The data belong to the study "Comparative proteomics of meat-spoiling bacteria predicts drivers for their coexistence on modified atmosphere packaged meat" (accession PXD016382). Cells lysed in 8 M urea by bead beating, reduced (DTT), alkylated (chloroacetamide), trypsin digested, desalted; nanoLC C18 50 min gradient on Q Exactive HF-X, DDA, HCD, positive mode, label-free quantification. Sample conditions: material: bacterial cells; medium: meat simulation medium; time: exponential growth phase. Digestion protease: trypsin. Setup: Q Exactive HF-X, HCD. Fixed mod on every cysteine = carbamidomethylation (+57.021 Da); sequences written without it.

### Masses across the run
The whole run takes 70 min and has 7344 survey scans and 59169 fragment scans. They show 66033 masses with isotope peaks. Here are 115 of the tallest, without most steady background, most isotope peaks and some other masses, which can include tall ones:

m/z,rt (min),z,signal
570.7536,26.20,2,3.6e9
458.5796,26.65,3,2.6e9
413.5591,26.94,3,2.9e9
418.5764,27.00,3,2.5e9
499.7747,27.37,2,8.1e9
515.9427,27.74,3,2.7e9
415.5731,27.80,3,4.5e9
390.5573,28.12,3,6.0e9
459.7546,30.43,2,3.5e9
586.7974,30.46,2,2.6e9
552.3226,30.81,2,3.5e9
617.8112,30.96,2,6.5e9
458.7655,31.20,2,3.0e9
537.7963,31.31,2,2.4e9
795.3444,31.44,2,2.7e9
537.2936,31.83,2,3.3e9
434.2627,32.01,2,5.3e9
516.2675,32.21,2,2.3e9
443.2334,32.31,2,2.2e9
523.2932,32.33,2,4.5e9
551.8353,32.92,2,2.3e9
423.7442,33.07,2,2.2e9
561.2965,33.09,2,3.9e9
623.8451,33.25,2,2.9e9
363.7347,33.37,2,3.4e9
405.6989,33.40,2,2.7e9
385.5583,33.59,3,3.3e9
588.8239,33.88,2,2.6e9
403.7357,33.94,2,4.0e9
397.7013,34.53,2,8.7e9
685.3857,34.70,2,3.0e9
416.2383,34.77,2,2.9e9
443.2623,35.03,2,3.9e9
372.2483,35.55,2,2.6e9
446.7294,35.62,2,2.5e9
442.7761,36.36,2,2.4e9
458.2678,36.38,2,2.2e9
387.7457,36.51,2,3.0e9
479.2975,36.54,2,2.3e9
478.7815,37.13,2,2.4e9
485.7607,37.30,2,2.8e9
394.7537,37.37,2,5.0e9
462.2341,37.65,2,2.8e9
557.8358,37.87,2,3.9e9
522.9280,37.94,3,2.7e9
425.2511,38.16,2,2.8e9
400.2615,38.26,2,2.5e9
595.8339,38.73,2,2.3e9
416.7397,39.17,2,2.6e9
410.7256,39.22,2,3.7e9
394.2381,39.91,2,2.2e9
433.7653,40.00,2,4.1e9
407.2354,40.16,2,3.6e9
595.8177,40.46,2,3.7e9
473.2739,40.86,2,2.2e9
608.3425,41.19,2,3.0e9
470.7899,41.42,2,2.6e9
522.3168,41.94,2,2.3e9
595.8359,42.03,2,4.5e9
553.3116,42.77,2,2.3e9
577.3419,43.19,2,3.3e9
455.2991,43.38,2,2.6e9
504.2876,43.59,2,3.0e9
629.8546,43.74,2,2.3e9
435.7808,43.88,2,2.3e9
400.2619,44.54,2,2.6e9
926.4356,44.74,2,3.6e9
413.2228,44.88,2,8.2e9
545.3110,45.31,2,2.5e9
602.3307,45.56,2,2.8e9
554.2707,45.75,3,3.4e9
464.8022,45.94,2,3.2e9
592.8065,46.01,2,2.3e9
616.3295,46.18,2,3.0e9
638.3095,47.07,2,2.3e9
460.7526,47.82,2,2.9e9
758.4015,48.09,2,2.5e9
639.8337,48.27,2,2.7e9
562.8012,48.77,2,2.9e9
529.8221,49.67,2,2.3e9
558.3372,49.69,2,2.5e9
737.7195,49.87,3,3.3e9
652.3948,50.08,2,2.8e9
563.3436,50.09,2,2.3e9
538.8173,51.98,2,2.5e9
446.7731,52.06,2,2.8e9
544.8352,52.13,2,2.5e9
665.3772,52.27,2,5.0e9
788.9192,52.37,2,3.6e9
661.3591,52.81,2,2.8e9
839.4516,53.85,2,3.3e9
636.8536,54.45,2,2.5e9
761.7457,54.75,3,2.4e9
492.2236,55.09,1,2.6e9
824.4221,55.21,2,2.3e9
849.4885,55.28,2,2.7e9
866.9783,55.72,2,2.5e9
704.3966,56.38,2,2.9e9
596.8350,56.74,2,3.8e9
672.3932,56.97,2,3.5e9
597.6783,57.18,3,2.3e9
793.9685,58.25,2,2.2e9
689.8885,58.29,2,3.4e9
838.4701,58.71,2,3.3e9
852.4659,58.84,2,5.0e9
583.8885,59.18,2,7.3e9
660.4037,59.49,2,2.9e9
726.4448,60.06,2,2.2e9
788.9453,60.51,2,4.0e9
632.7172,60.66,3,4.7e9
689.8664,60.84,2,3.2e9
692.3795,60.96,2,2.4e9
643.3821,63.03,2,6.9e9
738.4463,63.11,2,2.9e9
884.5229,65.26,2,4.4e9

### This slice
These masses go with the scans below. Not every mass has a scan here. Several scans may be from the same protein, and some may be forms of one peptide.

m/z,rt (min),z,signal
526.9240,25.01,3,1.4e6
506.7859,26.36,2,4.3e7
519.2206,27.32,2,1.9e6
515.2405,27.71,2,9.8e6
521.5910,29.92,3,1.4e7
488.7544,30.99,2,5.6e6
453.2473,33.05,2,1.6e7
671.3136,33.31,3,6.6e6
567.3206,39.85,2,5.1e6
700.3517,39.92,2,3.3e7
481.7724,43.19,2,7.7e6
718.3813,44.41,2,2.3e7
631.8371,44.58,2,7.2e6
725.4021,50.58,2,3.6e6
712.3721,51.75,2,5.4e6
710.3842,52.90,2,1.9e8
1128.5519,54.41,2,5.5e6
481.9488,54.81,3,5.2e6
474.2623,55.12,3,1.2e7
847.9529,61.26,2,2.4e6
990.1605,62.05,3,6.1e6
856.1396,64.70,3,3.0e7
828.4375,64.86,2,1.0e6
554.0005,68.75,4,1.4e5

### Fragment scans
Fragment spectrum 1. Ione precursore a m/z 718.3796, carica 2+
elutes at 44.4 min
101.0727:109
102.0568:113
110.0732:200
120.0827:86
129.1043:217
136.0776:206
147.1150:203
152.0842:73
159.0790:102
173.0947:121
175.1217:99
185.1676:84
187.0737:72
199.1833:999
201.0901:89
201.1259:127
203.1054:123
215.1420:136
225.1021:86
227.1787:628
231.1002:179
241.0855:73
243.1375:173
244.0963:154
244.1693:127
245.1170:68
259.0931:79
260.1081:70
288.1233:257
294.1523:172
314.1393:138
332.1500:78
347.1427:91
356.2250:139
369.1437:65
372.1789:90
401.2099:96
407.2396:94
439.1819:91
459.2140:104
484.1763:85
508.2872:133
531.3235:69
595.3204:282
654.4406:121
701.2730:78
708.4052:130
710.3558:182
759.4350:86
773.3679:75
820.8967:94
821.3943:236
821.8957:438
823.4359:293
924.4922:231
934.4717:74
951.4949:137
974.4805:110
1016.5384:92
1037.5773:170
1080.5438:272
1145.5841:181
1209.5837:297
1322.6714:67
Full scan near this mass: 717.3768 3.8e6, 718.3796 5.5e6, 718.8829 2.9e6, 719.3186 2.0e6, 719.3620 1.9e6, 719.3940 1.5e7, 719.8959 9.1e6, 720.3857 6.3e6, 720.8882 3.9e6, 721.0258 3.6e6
Assigned peaks:
147.1150: y(1)
294.1523: y(2)
407.2396: y(3)
508.2872: y(4)
595.3204: y(5)
708.4052: y(6)
823.4359: y(7)
951.4949: y(8)
1080.5438: y(9)
1209.5837: y(10)
1322.6714: y(11)
227.1787: b(2)
356.2250: b(3)
129.1043: y(1)-H2O
531.3235: y(5)-CH4SO
759.4350: y(7)-CH4SO
934.4717: y(8)-NH3
1016.5384: y(9)-CH4SO
1145.5841: y(10)-CH4SO
199.1833: a(2)
372.1789: int LEE
101.0727: Imm-Q
102.0568: Imm-E
Candidate: ILEEQDLSTLM(+15.99)K (confidence 0.99)
Source protein: Bacteriocin transport accessory protein (BTBSAS_310005, A0A2X0S3K6)

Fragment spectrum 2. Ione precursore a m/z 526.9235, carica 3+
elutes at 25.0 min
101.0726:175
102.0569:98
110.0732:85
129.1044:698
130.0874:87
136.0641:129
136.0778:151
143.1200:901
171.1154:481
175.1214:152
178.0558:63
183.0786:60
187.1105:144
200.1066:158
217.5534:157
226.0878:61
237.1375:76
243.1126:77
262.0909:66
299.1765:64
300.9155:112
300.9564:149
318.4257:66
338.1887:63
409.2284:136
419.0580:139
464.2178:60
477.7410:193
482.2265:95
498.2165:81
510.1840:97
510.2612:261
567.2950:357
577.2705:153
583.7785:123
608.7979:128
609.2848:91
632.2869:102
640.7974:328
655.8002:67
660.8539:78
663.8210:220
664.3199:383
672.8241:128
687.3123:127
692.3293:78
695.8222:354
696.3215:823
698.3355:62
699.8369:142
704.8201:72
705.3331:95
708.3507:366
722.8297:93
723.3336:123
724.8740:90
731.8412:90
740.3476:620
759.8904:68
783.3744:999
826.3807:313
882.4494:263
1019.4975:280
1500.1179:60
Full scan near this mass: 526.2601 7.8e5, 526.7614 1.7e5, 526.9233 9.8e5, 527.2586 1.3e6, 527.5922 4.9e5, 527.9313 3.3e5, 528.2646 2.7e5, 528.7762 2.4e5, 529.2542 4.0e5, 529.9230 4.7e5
Assigned peaks:
175.1214: y(1)
338.1887: y(2)
409.2284: y(3)
567.2950: y(5)
783.3744: y(7)
882.4494: y(8)
1019.4975: y(9)
510.2612: y(9)++
583.7785: y(10)++
640.7974: y(11)++
704.8201: y(12)++
740.3476: y(13)++
171.1154: b(2)
299.1765: b(3)
608.7979: y(11)-CH4SO++
632.2869: y(11)-NH3++
672.8241: y(12)-CH4SO++
695.8222: y(12)-H2O++
696.3215: y(12)-NH3++
708.3507: y(13)-CH4SO++
731.8412: y(13)-NH3++
498.2165: b(9)-NH3++
577.2705: b(11)-NH3++
143.1200: a(2)
187.1105: int VS
200.1066: int AQ
237.1375: int HV
243.1126: int QN
262.0909: int NM(+15.99)
101.0726: Imm-Q
102.0569: Imm-E
110.0732: Imm-H
136.0778: Imm-Y
Candidate: VAQNM(+15.99)HVSEGTAYR (confidence 0.99)
Source protein: CBS domain-containing protein (BTBSAS_10193, A0A1D2KCF5)

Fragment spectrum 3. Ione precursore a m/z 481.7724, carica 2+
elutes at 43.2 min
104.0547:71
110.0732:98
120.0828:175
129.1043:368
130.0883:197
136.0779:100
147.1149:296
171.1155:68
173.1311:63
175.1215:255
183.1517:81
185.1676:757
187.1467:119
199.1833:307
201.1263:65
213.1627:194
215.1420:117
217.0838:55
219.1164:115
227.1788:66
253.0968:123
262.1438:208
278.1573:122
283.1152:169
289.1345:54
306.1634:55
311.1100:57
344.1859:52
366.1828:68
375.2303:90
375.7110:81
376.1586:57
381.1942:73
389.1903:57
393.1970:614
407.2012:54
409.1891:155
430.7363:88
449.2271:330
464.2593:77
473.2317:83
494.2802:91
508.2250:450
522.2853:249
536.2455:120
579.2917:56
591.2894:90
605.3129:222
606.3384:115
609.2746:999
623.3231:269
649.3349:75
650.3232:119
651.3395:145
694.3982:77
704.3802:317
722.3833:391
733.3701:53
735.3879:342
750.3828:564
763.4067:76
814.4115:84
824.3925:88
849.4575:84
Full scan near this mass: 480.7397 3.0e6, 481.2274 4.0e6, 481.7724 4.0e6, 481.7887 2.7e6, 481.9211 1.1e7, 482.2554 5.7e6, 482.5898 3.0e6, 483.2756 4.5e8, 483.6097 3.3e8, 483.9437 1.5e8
Assigned peaks:
147.1149: y(1)
278.1573: y(2)
407.2012: y(3)
536.2455: y(4)
649.3349: y(5)
750.3828: y(6)
849.4575: y(7)
213.1627: b(2)
129.1043: y(1)-H2O
130.0883: y(1)-NH3
389.1903: y(3)-H2O
185.1676: a(2)
344.1859: int TLE
473.2317: int TLEE
104.0547: Imm-M
Candidate: LVTLEEMK (confidence 0.99)
Source protein: Adenine DNA glycosylase (mutY, A0A2X0S7G7)
Probable second peptide in the scan: GVDHITVITDSMR, 3+, precursor 481.92. Ions: y(1) 175.1215, y(2) 306.1634, y(3) 393.1970, b(4) 409.1891, y(4) 508.2250, y(5) 609.2746, b(6) 623.3231

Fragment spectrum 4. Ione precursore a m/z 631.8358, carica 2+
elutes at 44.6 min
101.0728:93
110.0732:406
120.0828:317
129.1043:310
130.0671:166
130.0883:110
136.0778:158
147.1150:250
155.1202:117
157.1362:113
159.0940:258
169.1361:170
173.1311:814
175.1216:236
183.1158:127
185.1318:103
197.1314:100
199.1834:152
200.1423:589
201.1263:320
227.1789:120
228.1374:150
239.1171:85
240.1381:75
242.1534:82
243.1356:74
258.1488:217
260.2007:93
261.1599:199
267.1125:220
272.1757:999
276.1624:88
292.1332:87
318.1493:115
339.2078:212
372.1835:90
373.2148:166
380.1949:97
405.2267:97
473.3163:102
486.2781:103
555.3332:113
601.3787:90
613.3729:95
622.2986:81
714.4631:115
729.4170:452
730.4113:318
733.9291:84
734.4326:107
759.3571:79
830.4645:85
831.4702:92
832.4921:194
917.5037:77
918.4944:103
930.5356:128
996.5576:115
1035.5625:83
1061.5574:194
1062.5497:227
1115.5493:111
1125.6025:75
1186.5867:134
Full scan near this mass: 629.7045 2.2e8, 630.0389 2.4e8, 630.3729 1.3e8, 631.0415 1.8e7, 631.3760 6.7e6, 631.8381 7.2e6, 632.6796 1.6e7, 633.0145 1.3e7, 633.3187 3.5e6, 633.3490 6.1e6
Assigned peaks:
147.1150: y(1)
276.1624: y(2)
996.5576: y(8)
1125.6025: y(9)
267.1125: b(2)
380.1949: b(3)
129.1043: y(1)-H2O
130.0883: y(1)-NH3
258.1488: y(2)-H2O
239.1171: a(2)
110.0732: Imm-H
136.0778: Imm-Y
Candidate: HELIMSYIEK (confidence 0.90)
Source protein: CBS domain-containing protein (BTBSAS_10193, A0A1D2KCF5)
Probable second peptide in the scan: IAAQHGTTWSELQVINK, 3+, precursor 632.68. Ions: b(2) 185.1318, y(2) 261.1599, y(4) 473.3163, y(5) 601.3787, y(6) 714.4631, y(8) 930.5356

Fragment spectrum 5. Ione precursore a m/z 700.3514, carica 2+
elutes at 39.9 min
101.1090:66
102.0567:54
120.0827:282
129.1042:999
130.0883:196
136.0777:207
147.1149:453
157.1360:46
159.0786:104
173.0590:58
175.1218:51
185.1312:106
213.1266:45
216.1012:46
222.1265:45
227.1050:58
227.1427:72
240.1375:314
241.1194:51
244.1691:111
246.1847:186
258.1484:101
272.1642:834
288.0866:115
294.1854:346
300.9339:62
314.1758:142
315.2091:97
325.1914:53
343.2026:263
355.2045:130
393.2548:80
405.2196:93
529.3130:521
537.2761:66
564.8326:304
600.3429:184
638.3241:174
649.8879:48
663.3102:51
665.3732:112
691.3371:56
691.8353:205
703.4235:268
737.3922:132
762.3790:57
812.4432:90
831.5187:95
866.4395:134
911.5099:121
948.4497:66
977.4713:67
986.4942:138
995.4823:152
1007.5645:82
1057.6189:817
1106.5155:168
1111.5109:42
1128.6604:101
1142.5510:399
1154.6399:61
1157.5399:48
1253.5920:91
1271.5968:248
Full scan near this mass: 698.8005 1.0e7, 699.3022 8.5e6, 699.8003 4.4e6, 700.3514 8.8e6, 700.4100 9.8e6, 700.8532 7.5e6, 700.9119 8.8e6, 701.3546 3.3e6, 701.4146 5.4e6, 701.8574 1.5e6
Assigned peaks:
147.1149: y(1)
294.1854: y(2)
537.2761: y(4)
638.3241: y(5)
737.3922: y(6)
866.4395: y(7)
995.4823: y(8)
1142.5510: y(9)
1271.5968: y(10)
258.1484: b(2)
405.2196: b(3)
663.3102: b(5)
762.3790: b(6)
977.4713: b(8)
1106.5155: b(9)
1253.5920: b(10)
129.1042: y(1)-H2O
130.0883: y(1)-NH3
240.1375: b(2)-H2O
241.1194: b(2)-NH3
101.1090: a(1)
691.8353: prec-NH3++
102.0567: Imm-E
120.0827: Imm-F
Candidate: KEFEEVTNEFK (confidence 0.99)
Source protein: Bacteriocin transport accessory protein (BTBSAS_310005, A0A2X0S3K6)
Probable second peptide in the scan: TGLAPEKPNVFVK, 2+, precursor 700.41. Ions: b(2) 159.0786, y(2) 246.1847, b(3) 272.1642, b(4) 343.2026, y(3) 393.2548, y(6) 703.4235, y(7) 831.5187, b(10) 1007.5645, y(9) 1057.6189, y(10) 1128.6604, b(11) 1154.6399

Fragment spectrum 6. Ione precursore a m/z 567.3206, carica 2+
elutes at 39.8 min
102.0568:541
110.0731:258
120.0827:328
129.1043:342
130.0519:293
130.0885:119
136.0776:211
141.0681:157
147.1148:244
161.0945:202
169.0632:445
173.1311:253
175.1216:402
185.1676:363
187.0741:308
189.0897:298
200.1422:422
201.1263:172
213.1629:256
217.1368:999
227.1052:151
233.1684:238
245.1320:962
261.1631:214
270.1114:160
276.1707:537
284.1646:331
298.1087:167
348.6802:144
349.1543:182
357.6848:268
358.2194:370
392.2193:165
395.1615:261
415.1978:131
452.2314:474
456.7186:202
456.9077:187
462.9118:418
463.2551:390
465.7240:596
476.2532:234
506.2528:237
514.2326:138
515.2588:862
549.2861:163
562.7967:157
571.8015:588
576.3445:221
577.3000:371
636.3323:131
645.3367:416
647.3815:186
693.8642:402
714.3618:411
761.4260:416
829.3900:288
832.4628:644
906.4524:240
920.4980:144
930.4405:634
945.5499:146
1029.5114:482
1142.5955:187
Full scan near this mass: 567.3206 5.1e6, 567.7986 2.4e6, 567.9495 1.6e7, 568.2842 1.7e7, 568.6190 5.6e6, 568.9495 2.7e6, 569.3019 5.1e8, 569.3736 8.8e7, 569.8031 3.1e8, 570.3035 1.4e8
Assigned peaks:
147.1148: y(1)
392.2193: y(4)
463.2551: y(5)
576.3445: y(6)
647.3815: y(7)
761.4260: y(8)
832.4628: y(9)
945.5499: y(10)
189.0897: b(2)
129.1043: y(1)-H2O
130.0885: y(1)-NH3
284.1646: b(3)-H2O
161.0945: a(2)
Candidate: TSIANAIAGSTK (confidence 0.99)
Source protein: Replication-associated recombination protein A (rarA, A0A2X0QDE6)
Probable second peptide in the scan: EGEPFIVTDHTAETR, 3+, precursor 567.95. Ions: y(1) 175.1216, b(2) 187.0741, y(2) 276.1707, y(4) 476.2532, y(5) 577.3000, y(6) 714.3618, y(7) 829.3900, y(8) 930.4405, y(9) 1029.5114, y(10) 1142.5955

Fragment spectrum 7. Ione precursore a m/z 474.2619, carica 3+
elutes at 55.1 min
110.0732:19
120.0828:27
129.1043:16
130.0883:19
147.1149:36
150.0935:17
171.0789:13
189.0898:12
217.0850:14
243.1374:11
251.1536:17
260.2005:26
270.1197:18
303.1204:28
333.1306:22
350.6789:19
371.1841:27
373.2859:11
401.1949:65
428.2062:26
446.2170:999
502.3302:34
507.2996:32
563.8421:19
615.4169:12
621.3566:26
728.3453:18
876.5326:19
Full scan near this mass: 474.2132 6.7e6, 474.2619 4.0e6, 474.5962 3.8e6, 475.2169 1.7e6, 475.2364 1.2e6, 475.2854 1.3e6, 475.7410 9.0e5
Assigned peaks:
147.1149: y(1)
728.3453: b(6)
130.0883: y(1)-NH3
Candidate: ILEEQDLSTLMK isolated at M+1 (confidence 0.55); or HYTDKETTALLK isolated at M+1 (confidence 0.10)
Source protein: Bacteriocin transport accessory protein (BTBSAS_310005, A0A2X0S3K6), if the peptide is right

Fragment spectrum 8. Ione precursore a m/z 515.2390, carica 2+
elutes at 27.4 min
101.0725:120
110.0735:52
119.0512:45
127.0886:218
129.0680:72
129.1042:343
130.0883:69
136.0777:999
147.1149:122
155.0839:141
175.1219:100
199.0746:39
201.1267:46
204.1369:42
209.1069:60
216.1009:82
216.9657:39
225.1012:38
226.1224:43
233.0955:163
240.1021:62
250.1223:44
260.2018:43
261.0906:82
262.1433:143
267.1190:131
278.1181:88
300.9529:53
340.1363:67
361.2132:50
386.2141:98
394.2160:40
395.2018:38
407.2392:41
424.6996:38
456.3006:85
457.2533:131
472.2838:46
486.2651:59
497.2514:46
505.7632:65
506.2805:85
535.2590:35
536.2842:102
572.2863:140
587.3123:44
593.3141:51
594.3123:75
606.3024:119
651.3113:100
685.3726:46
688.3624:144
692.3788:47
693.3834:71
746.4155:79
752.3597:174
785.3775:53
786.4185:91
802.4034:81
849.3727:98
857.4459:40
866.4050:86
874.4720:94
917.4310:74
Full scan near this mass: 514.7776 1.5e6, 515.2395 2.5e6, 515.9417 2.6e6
Assigned peaks:
147.1149: y(1)
260.2018: y(2)
407.2392: y(3)
536.2842: y(4)
651.3113: y(5)
752.3597: y(6)
866.4050: y(7)
278.1181: b(2)
129.1042: y(1)-H2O
130.0883: y(1)-NH3
472.2838: y(4)-CH4SO
587.3123: y(5)-CH4SO
688.3624: y(6)-CH4SO
802.4034: y(7)-CH4SO
849.3727: y(7)-NH3
424.6996: y(7)-H2O++
261.0906: b(2)-NH3
250.1223: a(2)
136.0777: Imm-Y
Candidate: YNTDEM(+15.99)IK (confidence 0.99)
Source protein: Bacteriocin transport accessory protein (BTBSAS_310005, A0A2X0S3K6)

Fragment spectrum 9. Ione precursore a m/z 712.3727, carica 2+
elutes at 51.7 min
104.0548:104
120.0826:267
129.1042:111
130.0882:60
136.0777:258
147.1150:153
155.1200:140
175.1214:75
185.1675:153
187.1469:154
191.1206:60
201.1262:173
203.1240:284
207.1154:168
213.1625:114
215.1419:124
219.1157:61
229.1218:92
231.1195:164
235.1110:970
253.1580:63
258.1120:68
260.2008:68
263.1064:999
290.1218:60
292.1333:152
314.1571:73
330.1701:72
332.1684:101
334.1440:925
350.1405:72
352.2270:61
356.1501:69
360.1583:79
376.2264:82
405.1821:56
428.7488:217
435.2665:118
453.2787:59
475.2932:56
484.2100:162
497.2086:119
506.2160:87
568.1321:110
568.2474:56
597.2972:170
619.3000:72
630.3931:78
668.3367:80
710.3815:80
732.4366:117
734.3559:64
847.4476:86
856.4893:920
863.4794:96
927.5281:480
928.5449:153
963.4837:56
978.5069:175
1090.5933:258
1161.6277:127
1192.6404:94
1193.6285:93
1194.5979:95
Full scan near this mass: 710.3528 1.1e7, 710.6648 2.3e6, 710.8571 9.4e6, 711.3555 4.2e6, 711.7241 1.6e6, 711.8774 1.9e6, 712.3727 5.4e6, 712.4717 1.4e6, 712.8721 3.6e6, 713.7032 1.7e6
Assigned peaks:
147.1150: y(1)
260.2008: y(2)
630.3931: y(5)
856.4893: y(7)
428.7488: y(7)++
927.5281: y(8)
1090.5933: y(9)
1161.6277: y(10)
263.1064: b(2)
334.1440: b(3)
497.2086: b(4)
568.2474: b(5)
129.1042: y(1)-H2O
130.0882: y(1)-NH3
235.1110: a(2)
191.1206: int FA-CO
219.1157: int FA
258.1120: int EQ
356.1501: int PEE
484.2100: int PEEQ
597.2972: int PEEQI
710.3815: int PEEQIL
120.0826: Imm-F
136.0777: Imm-Y
Candidate: DFAYAPEEQILK (confidence 0.99)
Source protein: Adenine DNA glycosylase (mutY, A0A2X0S7G7)

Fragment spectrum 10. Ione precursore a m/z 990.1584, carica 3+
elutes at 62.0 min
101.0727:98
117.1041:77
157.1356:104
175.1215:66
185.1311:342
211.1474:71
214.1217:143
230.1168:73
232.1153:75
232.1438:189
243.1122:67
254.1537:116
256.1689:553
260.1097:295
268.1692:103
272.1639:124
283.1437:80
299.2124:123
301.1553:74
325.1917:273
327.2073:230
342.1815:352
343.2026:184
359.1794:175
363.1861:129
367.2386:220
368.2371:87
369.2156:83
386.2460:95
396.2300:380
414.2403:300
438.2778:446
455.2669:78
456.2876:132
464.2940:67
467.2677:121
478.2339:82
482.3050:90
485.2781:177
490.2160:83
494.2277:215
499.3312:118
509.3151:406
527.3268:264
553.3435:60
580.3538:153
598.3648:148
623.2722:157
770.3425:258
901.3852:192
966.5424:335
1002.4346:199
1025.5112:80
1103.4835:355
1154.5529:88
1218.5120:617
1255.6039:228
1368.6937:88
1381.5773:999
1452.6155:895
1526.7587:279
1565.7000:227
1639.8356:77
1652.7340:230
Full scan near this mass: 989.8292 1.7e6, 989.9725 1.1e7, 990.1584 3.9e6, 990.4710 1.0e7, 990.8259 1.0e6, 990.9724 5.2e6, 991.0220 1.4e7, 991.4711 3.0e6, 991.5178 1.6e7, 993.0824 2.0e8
Assigned peaks: none made
Candidate: unknown

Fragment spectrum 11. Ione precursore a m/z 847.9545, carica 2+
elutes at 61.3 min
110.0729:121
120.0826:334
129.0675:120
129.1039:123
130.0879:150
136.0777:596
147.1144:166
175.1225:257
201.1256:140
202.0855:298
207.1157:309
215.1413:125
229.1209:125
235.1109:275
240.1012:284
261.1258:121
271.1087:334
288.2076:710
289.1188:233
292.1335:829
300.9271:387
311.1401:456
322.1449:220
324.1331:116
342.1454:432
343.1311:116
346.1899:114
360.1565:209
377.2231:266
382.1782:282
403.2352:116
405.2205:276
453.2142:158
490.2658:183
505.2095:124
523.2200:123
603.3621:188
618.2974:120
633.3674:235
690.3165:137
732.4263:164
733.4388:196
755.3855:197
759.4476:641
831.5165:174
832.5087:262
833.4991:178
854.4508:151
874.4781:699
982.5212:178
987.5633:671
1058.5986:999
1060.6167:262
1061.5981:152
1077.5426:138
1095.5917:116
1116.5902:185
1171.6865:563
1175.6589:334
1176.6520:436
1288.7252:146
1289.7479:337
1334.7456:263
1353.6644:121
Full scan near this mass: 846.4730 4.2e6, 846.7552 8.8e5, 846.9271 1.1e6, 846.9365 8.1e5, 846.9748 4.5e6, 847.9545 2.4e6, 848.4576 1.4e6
Assigned peaks:
175.1225: y(1)
288.2076: y(2)
403.2352: y(3)
490.2658: y(4)
759.4476: y(7)
874.4781: y(8)
987.5633: y(9)
1058.5986: y(10)
1171.6865: y(11)
1334.7456: y(12)
202.0855: b(2)
289.1188: b(3)
360.1565: b(4)
523.2200: b(5)
271.1087: b(3)-H2O
342.1454: b(4)-H2O
343.1311: b(4)-NH3
505.2095: b(5)-H2O
618.2974: b(6)-H2O
690.3165: b(7)-NH3
261.1258: a(3)
201.1256: int LS
207.1157: int AY-CO
229.1209: int ID
235.1109: int AY
322.1449: int SAY
136.0777: Imm-Y
Candidate: SNSAYLAIDGVLSDIR isolated at M+1 (confidence 0.99)
Source protein: Replication-associated recombination protein A (rarA, A0A2X0QDE6)

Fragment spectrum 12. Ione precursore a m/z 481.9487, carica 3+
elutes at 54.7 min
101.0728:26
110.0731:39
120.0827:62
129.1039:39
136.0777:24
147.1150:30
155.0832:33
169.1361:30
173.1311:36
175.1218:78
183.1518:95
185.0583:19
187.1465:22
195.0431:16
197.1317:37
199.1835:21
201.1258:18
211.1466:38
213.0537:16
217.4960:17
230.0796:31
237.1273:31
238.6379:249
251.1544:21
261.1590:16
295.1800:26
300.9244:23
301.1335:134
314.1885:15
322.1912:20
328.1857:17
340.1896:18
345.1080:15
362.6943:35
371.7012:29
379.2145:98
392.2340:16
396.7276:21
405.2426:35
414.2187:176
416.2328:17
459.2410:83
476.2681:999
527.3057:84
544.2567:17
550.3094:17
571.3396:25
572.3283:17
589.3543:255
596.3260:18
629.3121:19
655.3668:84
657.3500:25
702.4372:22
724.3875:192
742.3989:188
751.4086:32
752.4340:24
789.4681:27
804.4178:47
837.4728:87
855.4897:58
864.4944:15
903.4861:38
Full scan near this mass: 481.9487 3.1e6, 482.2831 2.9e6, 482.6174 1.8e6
Assigned peaks:
175.1218: y(1)
322.1912: y(2)
379.2145: y(3)
476.2681: y(4)
238.6379: y(4)++
589.3543: y(5)
295.1800: y(5)++
702.4372: y(6)
789.4681: y(7)
301.1335: b(2)
414.2187: b(3)
527.3057: b(4)
655.3668: b(5)
328.1857: b(5)++
742.3989: b(6)
371.7012: b(6)++
855.4897: b(7)
459.2410: y(4)-NH3
572.3283: y(5)-NH3
724.3875: b(6)-H2O
362.6943: b(6)-H2O++
837.4728: b(7)-H2O
155.0832: int PG
173.1311: int SI-CO
183.1518: int LP-CO
201.1258: int SI
211.1466: int LP
251.1544: int HI
101.0728: Imm-Q
110.0731: Imm-H
120.0827: Imm-F
136.0777: Imm-Y
Candidate: YHIIQSILPGFR (confidence 0.99)
Source protein: Putative transcriptional regulator (TetR/AcrR family) (BTBSAS_140046, A0A1D2L5Z2)
Probable second peptide in the scan: DNDPVVFLEHMK, 3+, precursor 481.91. Ions: y(1) 147.1150, b(2) 230.0796, b(3) 345.1080, y(5) 657.3500, y(6) 804.4178, y(7) 903.4861

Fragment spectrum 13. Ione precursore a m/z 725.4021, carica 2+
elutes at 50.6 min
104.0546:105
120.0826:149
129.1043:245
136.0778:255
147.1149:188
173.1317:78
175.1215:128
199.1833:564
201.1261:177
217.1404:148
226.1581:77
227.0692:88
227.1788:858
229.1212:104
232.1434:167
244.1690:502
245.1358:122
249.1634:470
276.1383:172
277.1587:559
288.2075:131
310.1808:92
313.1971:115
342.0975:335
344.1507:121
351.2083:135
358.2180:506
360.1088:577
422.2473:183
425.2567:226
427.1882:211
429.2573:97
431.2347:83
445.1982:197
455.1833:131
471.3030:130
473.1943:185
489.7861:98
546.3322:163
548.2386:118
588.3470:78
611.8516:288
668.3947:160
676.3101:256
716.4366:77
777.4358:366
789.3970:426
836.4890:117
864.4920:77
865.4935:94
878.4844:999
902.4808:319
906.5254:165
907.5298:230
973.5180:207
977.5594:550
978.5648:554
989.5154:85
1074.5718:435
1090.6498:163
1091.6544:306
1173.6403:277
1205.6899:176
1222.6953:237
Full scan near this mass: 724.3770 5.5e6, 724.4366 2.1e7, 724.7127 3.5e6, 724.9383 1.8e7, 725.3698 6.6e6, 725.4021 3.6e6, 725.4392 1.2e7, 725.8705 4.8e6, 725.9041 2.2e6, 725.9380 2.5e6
Assigned peaks:
175.1215: y(1)
232.1434: y(2)
676.3101: y(6)
789.3970: y(7)
902.4808: y(8)
973.5180: y(9)
1074.5718: y(10)
1173.6403: y(11)
277.1587: b(2)
358.2180: b(3)-H2O
249.1634: a(2)
136.0778: Imm-Y
Candidate: YLVTAIIQSNDGR (confidence 0.99)
Source protein: Adenine DNA glycosylase (mutY, A0A2X0S7G7)
Probable second peptide in the scan: EDDLVTGANIAGFK, 2+, precursor 725.37. Ions: y(1) 147.1149, y(3) 351.2083, b(3) 360.1088, y(4) 422.2473, b(4) 473.1943, y(8) 777.4358, y(9) 878.4844, y(10) 977.5594

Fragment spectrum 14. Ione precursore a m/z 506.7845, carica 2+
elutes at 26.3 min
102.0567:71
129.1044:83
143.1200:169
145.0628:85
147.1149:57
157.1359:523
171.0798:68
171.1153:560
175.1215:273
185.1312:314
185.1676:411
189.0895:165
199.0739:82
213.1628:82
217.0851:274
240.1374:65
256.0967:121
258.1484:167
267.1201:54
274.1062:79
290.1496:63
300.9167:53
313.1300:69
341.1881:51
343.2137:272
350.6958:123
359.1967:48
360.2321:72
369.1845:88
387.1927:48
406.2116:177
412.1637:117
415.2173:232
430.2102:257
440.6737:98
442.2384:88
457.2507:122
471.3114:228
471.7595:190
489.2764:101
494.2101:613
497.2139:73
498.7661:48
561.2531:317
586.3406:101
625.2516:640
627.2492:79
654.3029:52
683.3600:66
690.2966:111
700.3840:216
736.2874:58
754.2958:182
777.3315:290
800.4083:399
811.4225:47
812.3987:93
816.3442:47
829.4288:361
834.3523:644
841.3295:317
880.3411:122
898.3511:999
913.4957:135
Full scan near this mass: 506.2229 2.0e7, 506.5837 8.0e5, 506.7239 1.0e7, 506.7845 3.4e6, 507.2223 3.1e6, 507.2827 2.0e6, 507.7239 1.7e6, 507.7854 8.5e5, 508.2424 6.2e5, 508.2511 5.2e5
Assigned peaks: none made
Candidate: unknown

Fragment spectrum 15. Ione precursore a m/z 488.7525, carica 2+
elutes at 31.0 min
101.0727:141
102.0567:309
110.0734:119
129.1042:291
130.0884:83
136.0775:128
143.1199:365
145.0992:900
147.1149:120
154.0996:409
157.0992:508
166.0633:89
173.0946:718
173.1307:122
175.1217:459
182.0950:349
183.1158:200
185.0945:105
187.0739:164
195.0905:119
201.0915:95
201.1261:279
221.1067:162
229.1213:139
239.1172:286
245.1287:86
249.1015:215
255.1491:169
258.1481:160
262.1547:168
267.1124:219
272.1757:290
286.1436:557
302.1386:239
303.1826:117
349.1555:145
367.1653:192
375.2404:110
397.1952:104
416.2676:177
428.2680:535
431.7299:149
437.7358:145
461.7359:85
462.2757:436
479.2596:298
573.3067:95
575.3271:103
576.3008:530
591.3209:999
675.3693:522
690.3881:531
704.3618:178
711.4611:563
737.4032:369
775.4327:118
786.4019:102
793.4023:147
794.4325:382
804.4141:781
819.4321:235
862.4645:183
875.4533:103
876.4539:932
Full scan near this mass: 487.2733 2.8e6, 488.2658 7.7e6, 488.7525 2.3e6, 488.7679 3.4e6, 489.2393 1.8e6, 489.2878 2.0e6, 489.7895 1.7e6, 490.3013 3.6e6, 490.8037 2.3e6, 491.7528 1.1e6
Assigned peaks:
175.1217: y(1)
303.1826: y(2)
416.2676: y(3)
576.3008: y(4)
675.3693: y(5)
804.4141: y(6)
875.4533: y(7)
173.0946: b(2)
302.1386: b(3)
786.4019: y(6)-H2O
145.0992: a(2)
101.0727: Imm-Q
102.0567: Imm-E
Candidate: TAEVCLQR (confidence 0.90)
Source protein: Replication-associated recombination protein A (rarA, A0A2X0QDE6)
Probable second peptide in the scan: VGEVESISR, 2+, precursor 488.27. Ions: b(2) 157.0992, y(2) 262.1547, b(3) 286.1436, y(3) 375.2404, y(4) 462.2757, y(5) 591.3209, y(6) 690.3881, y(7) 819.4321, y(8) 876.4539

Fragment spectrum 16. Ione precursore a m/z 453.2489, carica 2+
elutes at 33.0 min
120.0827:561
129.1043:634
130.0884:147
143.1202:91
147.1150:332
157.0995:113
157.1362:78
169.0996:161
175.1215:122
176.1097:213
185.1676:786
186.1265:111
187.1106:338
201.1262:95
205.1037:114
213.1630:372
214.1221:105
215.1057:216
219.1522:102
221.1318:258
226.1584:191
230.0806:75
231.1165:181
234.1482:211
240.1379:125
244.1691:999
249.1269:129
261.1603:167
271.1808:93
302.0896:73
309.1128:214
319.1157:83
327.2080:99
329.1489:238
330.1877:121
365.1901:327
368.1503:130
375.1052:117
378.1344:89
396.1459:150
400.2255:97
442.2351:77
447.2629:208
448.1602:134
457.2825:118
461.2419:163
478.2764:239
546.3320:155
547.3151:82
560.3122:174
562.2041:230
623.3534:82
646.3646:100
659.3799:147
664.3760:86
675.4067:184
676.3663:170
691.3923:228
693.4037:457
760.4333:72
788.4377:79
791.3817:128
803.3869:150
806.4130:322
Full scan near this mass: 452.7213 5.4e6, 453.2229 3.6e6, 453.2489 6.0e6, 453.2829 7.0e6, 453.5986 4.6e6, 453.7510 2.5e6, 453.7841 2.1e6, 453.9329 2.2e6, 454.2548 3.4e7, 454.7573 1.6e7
Assigned peaks:
147.1150: y(1)
234.1482: y(2)
365.1901: y(3)
478.2764: y(4)
691.3923: y(6)
806.4130: y(7)
215.1057: b(2)
329.1489: b(3)
129.1043: y(1)-H2O
130.0884: y(1)-NH3
187.1106: a(2)
327.2080: int NVI
442.2351: int DNVI
Candidate: VDNVIMSK (confidence 0.99)
Source protein: CBS domain-containing protein (BTBSAS_10193, A0A1D2KCF5)

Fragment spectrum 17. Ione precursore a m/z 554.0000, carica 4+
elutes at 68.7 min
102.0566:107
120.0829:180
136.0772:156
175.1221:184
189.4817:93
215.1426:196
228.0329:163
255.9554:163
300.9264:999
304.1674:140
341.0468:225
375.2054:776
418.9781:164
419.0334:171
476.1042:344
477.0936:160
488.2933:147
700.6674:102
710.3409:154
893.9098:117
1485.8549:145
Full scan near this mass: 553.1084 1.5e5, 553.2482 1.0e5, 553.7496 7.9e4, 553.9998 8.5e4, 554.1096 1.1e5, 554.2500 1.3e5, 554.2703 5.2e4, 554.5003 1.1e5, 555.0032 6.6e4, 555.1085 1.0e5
Assigned peaks: none made
Candidate: none found

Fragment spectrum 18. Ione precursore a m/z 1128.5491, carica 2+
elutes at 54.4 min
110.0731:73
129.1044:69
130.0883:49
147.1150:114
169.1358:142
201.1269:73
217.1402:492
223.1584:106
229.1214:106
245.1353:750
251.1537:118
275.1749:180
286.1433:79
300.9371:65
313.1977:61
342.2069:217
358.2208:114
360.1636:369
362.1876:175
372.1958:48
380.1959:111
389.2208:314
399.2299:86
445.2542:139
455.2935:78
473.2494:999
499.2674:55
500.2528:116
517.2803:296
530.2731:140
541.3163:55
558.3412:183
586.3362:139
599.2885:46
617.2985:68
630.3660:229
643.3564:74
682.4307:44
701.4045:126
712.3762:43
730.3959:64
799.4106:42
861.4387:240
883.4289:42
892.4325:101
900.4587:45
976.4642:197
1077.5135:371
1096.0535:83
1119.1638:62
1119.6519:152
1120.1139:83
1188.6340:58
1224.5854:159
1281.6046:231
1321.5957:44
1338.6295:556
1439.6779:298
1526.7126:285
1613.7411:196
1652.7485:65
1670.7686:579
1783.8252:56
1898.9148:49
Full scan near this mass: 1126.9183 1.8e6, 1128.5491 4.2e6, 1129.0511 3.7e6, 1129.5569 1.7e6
Assigned peaks:
147.1150: y(1)
275.1749: y(3)
389.2208: y(4)
517.2803: y(5)
630.3660: y(6)
701.4045: y(7)
861.4387: y(8)
976.4642: y(9)
1077.5135: y(10)
1224.5854: y(11)
1281.6046: y(12)
1338.6295: y(13)
1439.6779: y(14)
1526.7126: y(15)
1613.7411: y(16)
1670.7686: y(17)
892.4325: y(18)++
245.1353: b(2)
358.2208: b(3)
473.2494: b(4)
586.3362: b(5)
643.3564: b(6)
730.3959: b(7)
129.1044: y(1)-H2O
130.0883: y(1)-NH3
201.1269: y(2)-NH3
372.1958: y(4)-NH3
500.2528: y(5)-NH3
1321.5957: y(13)-NH3
1652.7485: y(17)-H2O
883.4289: y(18)-H2O++
712.3762: b(7)-H2O
799.4106: b(8)-H2O
900.4587: b(9)-H2O
217.1402: a(2)
445.2542: a(4)
558.3412: a(5)
229.1214: int LD
286.1433: int DIG
342.2069: int LDI
360.1636: int MLD
399.2299: int LDIG
Candidate: IMLDIGSSTGGFTDCALQNGAK (confidence 0.99)
Source protein: Putative 2'-O-ribose RNA methyltransferase (yqxC, A0A1D2JWQ7)

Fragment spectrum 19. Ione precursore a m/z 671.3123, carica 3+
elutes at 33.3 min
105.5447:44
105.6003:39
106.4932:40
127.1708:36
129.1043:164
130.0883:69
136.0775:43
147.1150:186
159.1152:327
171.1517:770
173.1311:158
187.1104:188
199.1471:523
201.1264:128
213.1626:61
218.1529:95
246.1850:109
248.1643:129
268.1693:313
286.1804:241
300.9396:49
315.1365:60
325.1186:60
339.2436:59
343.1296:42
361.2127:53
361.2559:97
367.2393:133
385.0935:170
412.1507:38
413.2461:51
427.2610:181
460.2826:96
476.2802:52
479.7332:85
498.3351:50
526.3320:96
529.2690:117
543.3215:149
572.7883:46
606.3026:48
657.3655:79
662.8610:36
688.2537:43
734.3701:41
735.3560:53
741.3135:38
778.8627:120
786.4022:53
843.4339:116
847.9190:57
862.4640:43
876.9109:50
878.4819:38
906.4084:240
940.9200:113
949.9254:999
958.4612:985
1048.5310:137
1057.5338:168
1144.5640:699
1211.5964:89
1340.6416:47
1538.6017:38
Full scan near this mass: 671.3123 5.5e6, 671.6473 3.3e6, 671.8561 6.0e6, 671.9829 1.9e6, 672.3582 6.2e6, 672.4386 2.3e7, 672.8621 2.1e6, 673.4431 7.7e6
Assigned peaks:
147.1150: y(1)
248.1643: y(2)
476.2802: y(4)
734.3701: y(6)
862.4640: y(7)
1048.5310: y(9)
1211.5964: y(10)
606.3026: y(10)++
1340.6416: y(11)
778.8627: y(13)++
906.4084: y(16)++
949.9254: y(17)++
201.1264: b(2)
129.1043: y(1)-H2O
130.0883: y(1)-NH3
940.9200: y(17)-H2O++
173.1311: a(2)
343.1296: int SN(-17.03)GT
136.0775: Imm-Y
Candidate: ISN(-17.03)GTSEEYGEKEEDLTK (confidence 0.70)
Source protein: Bacteriocin transport accessory protein (BTBSAS_310005, A0A2X0S3K6), if the peptide is right

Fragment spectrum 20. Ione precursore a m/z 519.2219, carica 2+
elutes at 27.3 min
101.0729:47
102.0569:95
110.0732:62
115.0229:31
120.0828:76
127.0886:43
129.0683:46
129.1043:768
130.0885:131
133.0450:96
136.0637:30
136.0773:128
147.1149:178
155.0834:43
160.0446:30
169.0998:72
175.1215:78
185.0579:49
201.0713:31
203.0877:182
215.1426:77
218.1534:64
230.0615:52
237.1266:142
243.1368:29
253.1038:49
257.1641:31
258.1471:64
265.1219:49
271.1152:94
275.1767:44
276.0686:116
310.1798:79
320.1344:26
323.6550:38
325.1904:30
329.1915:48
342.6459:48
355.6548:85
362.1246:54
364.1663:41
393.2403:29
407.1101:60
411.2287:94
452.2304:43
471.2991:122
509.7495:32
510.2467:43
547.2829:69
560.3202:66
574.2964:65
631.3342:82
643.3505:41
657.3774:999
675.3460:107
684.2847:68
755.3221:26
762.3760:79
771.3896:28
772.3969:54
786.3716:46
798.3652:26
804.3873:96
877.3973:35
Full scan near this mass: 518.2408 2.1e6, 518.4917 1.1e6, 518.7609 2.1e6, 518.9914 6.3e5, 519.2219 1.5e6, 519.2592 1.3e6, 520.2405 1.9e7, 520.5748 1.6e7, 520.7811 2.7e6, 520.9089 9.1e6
Assigned peaks:
147.1149: y(1)
275.1767: y(2)
471.2991: y(4)
631.3342: y(5)
762.3760: y(6)
877.3973: y(7)
276.0686: b(2)
407.1101: b(3)
129.1043: y(1)-H2O
130.0885: y(1)-NH3
257.1641: y(2)-H2O
258.1471: y(2)-NH3
133.0450: a(1)
101.0729: Imm-Q
Candidate: CDMCPVQK (confidence 0.99)
Source protein: Adenine DNA glycosylase (mutY, A0A2X0S7G7)

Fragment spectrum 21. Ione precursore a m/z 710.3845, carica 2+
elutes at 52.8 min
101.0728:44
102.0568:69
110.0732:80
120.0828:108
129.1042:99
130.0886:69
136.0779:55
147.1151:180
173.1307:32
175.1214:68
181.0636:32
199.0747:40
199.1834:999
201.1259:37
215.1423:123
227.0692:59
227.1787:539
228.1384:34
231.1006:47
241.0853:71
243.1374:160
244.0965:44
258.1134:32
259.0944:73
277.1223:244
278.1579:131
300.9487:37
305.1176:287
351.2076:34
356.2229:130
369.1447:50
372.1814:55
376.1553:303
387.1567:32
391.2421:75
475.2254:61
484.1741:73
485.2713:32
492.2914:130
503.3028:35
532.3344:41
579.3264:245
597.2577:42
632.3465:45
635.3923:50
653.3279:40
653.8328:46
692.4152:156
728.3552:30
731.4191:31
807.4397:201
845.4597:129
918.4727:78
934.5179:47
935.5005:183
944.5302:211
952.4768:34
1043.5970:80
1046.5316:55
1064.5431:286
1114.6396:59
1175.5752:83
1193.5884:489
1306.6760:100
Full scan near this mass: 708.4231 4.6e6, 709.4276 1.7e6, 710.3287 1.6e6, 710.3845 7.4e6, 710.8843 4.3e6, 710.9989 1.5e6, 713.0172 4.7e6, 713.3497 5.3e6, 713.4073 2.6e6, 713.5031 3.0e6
Against scan 1, this peptide measures about 15.99 Da lighter. Shared peaks include scan 1's b(2), b(3) and y(1). Shifted by that mass: scan 1's y(2) to 278.1579, y(3) to 391.2421, y(4) to 492.2914, y(5) to 579.3264, y(6) to 692.4152.
Assigned peaks:
147.1151: y(1)
278.1579: y(2)
391.2421: y(3)
492.2914: y(4)
579.3264: y(5)
692.4152: y(6)
807.4397: y(7)
935.5005: y(8)
1064.5431: y(9)
1193.5884: y(10)
1306.6760: y(11)
227.1787: b(2)
356.2229: b(3)
485.2713: b(4)
728.3552: b(6)
129.1042: y(1)-H2O
130.0886: y(1)-NH3
918.4727: y(8)-NH3
1046.5316: y(9)-H2O
1175.5752: y(10)-H2O
199.1834: a(2)
173.1307: int LS-CO
201.1259: int LS
215.1423: int TL
231.1006: int EE-CO
241.0853: int EE-H2O
243.1374: int LE
244.0965: int QD
258.1134: int EQ
259.0944: int EE
369.1447: int EEQ-H2O
372.1814: int LEE
387.1567: int EEQ
101.0728: Imm-Q
102.0568: Imm-E
Candidate: ILEEQDLSTLMK (confidence 0.99)
Source protein: Bacteriocin transport accessory protein (BTBSAS_310005, A0A2X0S3K6)

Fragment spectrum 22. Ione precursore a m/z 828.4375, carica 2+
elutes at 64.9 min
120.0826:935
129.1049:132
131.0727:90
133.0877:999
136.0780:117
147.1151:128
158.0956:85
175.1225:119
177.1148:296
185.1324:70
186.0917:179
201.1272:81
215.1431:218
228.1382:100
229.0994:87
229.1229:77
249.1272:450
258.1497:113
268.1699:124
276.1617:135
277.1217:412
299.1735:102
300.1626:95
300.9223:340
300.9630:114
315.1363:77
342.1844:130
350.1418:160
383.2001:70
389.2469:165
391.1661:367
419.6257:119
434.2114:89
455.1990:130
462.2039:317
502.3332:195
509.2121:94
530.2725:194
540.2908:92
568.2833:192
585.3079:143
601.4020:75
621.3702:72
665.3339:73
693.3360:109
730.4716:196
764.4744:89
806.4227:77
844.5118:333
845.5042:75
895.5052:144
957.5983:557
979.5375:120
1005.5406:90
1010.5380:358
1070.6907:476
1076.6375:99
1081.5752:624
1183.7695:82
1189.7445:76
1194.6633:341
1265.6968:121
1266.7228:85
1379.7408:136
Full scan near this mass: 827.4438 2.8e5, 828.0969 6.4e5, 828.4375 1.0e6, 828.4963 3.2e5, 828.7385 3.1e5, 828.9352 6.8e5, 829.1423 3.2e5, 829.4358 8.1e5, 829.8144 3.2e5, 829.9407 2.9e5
Assigned peaks:
147.1151: y(1)
276.1617: y(2)
389.2469: y(3)
502.3332: y(4)
601.4020: y(5)
764.4744: y(6)
895.5052: y(7)
1010.5380: y(8)
1081.5752: y(9)
1194.6633: y(10)
1265.6968: y(11)
1379.7408: y(12)
277.1217: b(2)
391.1661: b(3)
462.2039: b(4)
129.1049: y(1)-H2O
258.1497: y(2)-H2O
249.1272: a(2)
434.2114: a(4)
299.1735: int NAL
315.1363: int ENA
509.2121: int DMYV
120.0826: Imm-F
136.0780: Imm-Y
Candidate: FENALADMYVLIEK (confidence 0.99)
Source protein: Replication-associated recombination protein A (rarA, A0A2X0QDE6)

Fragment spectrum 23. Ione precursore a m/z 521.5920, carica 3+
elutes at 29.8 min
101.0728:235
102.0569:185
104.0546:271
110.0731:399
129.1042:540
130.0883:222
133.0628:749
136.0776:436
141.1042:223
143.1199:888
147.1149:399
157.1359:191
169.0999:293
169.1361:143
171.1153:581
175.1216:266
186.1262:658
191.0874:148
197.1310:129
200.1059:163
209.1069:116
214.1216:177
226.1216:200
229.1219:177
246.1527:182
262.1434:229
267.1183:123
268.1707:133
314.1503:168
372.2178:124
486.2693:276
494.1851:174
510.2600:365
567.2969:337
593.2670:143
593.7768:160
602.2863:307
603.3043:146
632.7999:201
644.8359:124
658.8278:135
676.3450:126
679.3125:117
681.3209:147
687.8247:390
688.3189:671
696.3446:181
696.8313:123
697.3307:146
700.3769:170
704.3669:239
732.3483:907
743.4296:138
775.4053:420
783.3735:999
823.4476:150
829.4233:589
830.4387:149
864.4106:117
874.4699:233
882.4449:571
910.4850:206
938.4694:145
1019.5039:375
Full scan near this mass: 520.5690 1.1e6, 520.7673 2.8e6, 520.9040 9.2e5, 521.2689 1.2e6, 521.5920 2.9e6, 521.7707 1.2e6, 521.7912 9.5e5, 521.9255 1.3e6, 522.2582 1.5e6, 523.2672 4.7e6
Against scan 2, the neutral mass is about 15.99 Da lighter. Shared peaks include scan 2's b(2), y(1), y(5), y(7), y(8), y(9) and y(9)++. Shifted by that mass, divided by the ion's charge: scan 2's y(11)++ to 632.7999, y(12)++ to 696.8313, y(13)++ to 732.3483.
Assigned peaks:
175.1216: y(1)
567.2969: y(5)
696.3446: y(6)
783.3735: y(7)
882.4449: y(8)
1019.5039: y(9)
510.2600: y(9)++
632.7999: y(11)++
696.8313: y(12)++
732.3483: y(13)++
171.1153: b(2)
681.3209: b(6)
679.3125: y(6)-NH3
687.8247: y(12)-H2O++
688.3189: y(12)-NH3++
143.1199: a(2)
200.1059: int AQ
314.1503: int AQN
101.0728: Imm-Q
102.0569: Imm-E
104.0546: Imm-M
110.0731: Imm-H
136.0776: Imm-Y
697.3307: y(12)++ isotope
Candidate: VAQNMHVSEGTAYR (confidence 0.99)
Source protein: CBS domain-containing protein (BTBSAS_10193, A0A1D2KCF5)

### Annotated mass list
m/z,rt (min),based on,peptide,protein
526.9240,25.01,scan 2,VAQNM(+15.99)HVSEGTAYR,CBS domain-containing protein (A0A1D2KCF5)
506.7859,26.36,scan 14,unassigned,-
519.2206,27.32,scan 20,CDMCPVQK,mutY
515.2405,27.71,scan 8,YNTDEM(+15.99)IK,Bacteriocin transport accessory protein (A0A2X0S3K6)
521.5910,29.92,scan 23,VAQNMHVSEGTAYR,CBS domain-containing protein (A0A1D2KCF5)
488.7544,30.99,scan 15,TAEVCLQR,rarA
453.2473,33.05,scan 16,VDNVIMSK,CBS domain-containing protein (A0A1D2KCF5)
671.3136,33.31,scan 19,ISN(-17.03)GTSEEYGEKEEDLTK (uncertain),"Bacteriocin transport accessory protein (A0A2X0S3K6), if the peptide is right"
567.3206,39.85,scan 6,TSIANAIAGSTK,rarA
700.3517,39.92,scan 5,KEFEEVTNEFK,Bacteriocin transport accessory protein (A0A2X0S3K6)
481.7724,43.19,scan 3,LVTLEEMK,mutY
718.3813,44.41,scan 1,ILEEQDLSTLM(+15.99)K,Bacteriocin transport accessory protein (A0A2X0S3K6)
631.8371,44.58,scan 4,HELIMSYIEK,CBS domain-containing protein (A0A1D2KCF5)
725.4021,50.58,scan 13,YLVTAIIQSNDGR,mutY
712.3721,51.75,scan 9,DFAYAPEEQILK,mutY
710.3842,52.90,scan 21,ILEEQDLSTLMK,Bacteriocin transport accessory protein (A0A2X0S3K6)
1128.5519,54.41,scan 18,IMLDIGSSTGGFTDCALQNGAK,yqxC
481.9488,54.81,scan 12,YHIIQSILPGFR,Putative transcriptional regulator (TetR/AcrR family) (A0A1D2L5Z2)
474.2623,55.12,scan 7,ILEEQDLSTLMK isolated at M+1 (uncertain),"Bacteriocin transport accessory protein (A0A2X0S3K6), if the peptide is right"
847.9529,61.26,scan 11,SNSAYLAIDGVLSDIR isolated at M+1,rarA
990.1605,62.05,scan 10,unassigned,-
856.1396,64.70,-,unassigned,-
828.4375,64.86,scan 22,FENALADMYVLIEK,rarA
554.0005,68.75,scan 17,unassigned,-

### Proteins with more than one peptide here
- Scans 1, 5, 8 and 21: 3 peptides of Bacteriocin transport accessory protein (BTBSAS_310005, A0A2X0S3K6). These scans cover residues 30-49 and 138-148 of its 180 residues. Scans 7 and 19 may belong here too.
- Scans 2, 4, 16 and 23: 3 peptides of CBS domain-containing protein (BTBSAS_10193, A0A1D2KCF5). These scans cover residues 5-14, 26-39 and 420-427 of its 437 residues.
- Scans 3, 9, 13 and 20: 4 peptides of Adenine DNA glycosylase (mutY, A0A2X0S7G7). These scans cover residues 70-81, 205-212, 238-250 and 331-338 of its 360 residues.
- Scans 6, 11, 15 and 22: 4 peptides of Replication-associated recombination protein A (rarA, A0A2X0QDE6). These scans cover residues 55-66, 223-230, 332-347 and 414-427 of its 430 residues.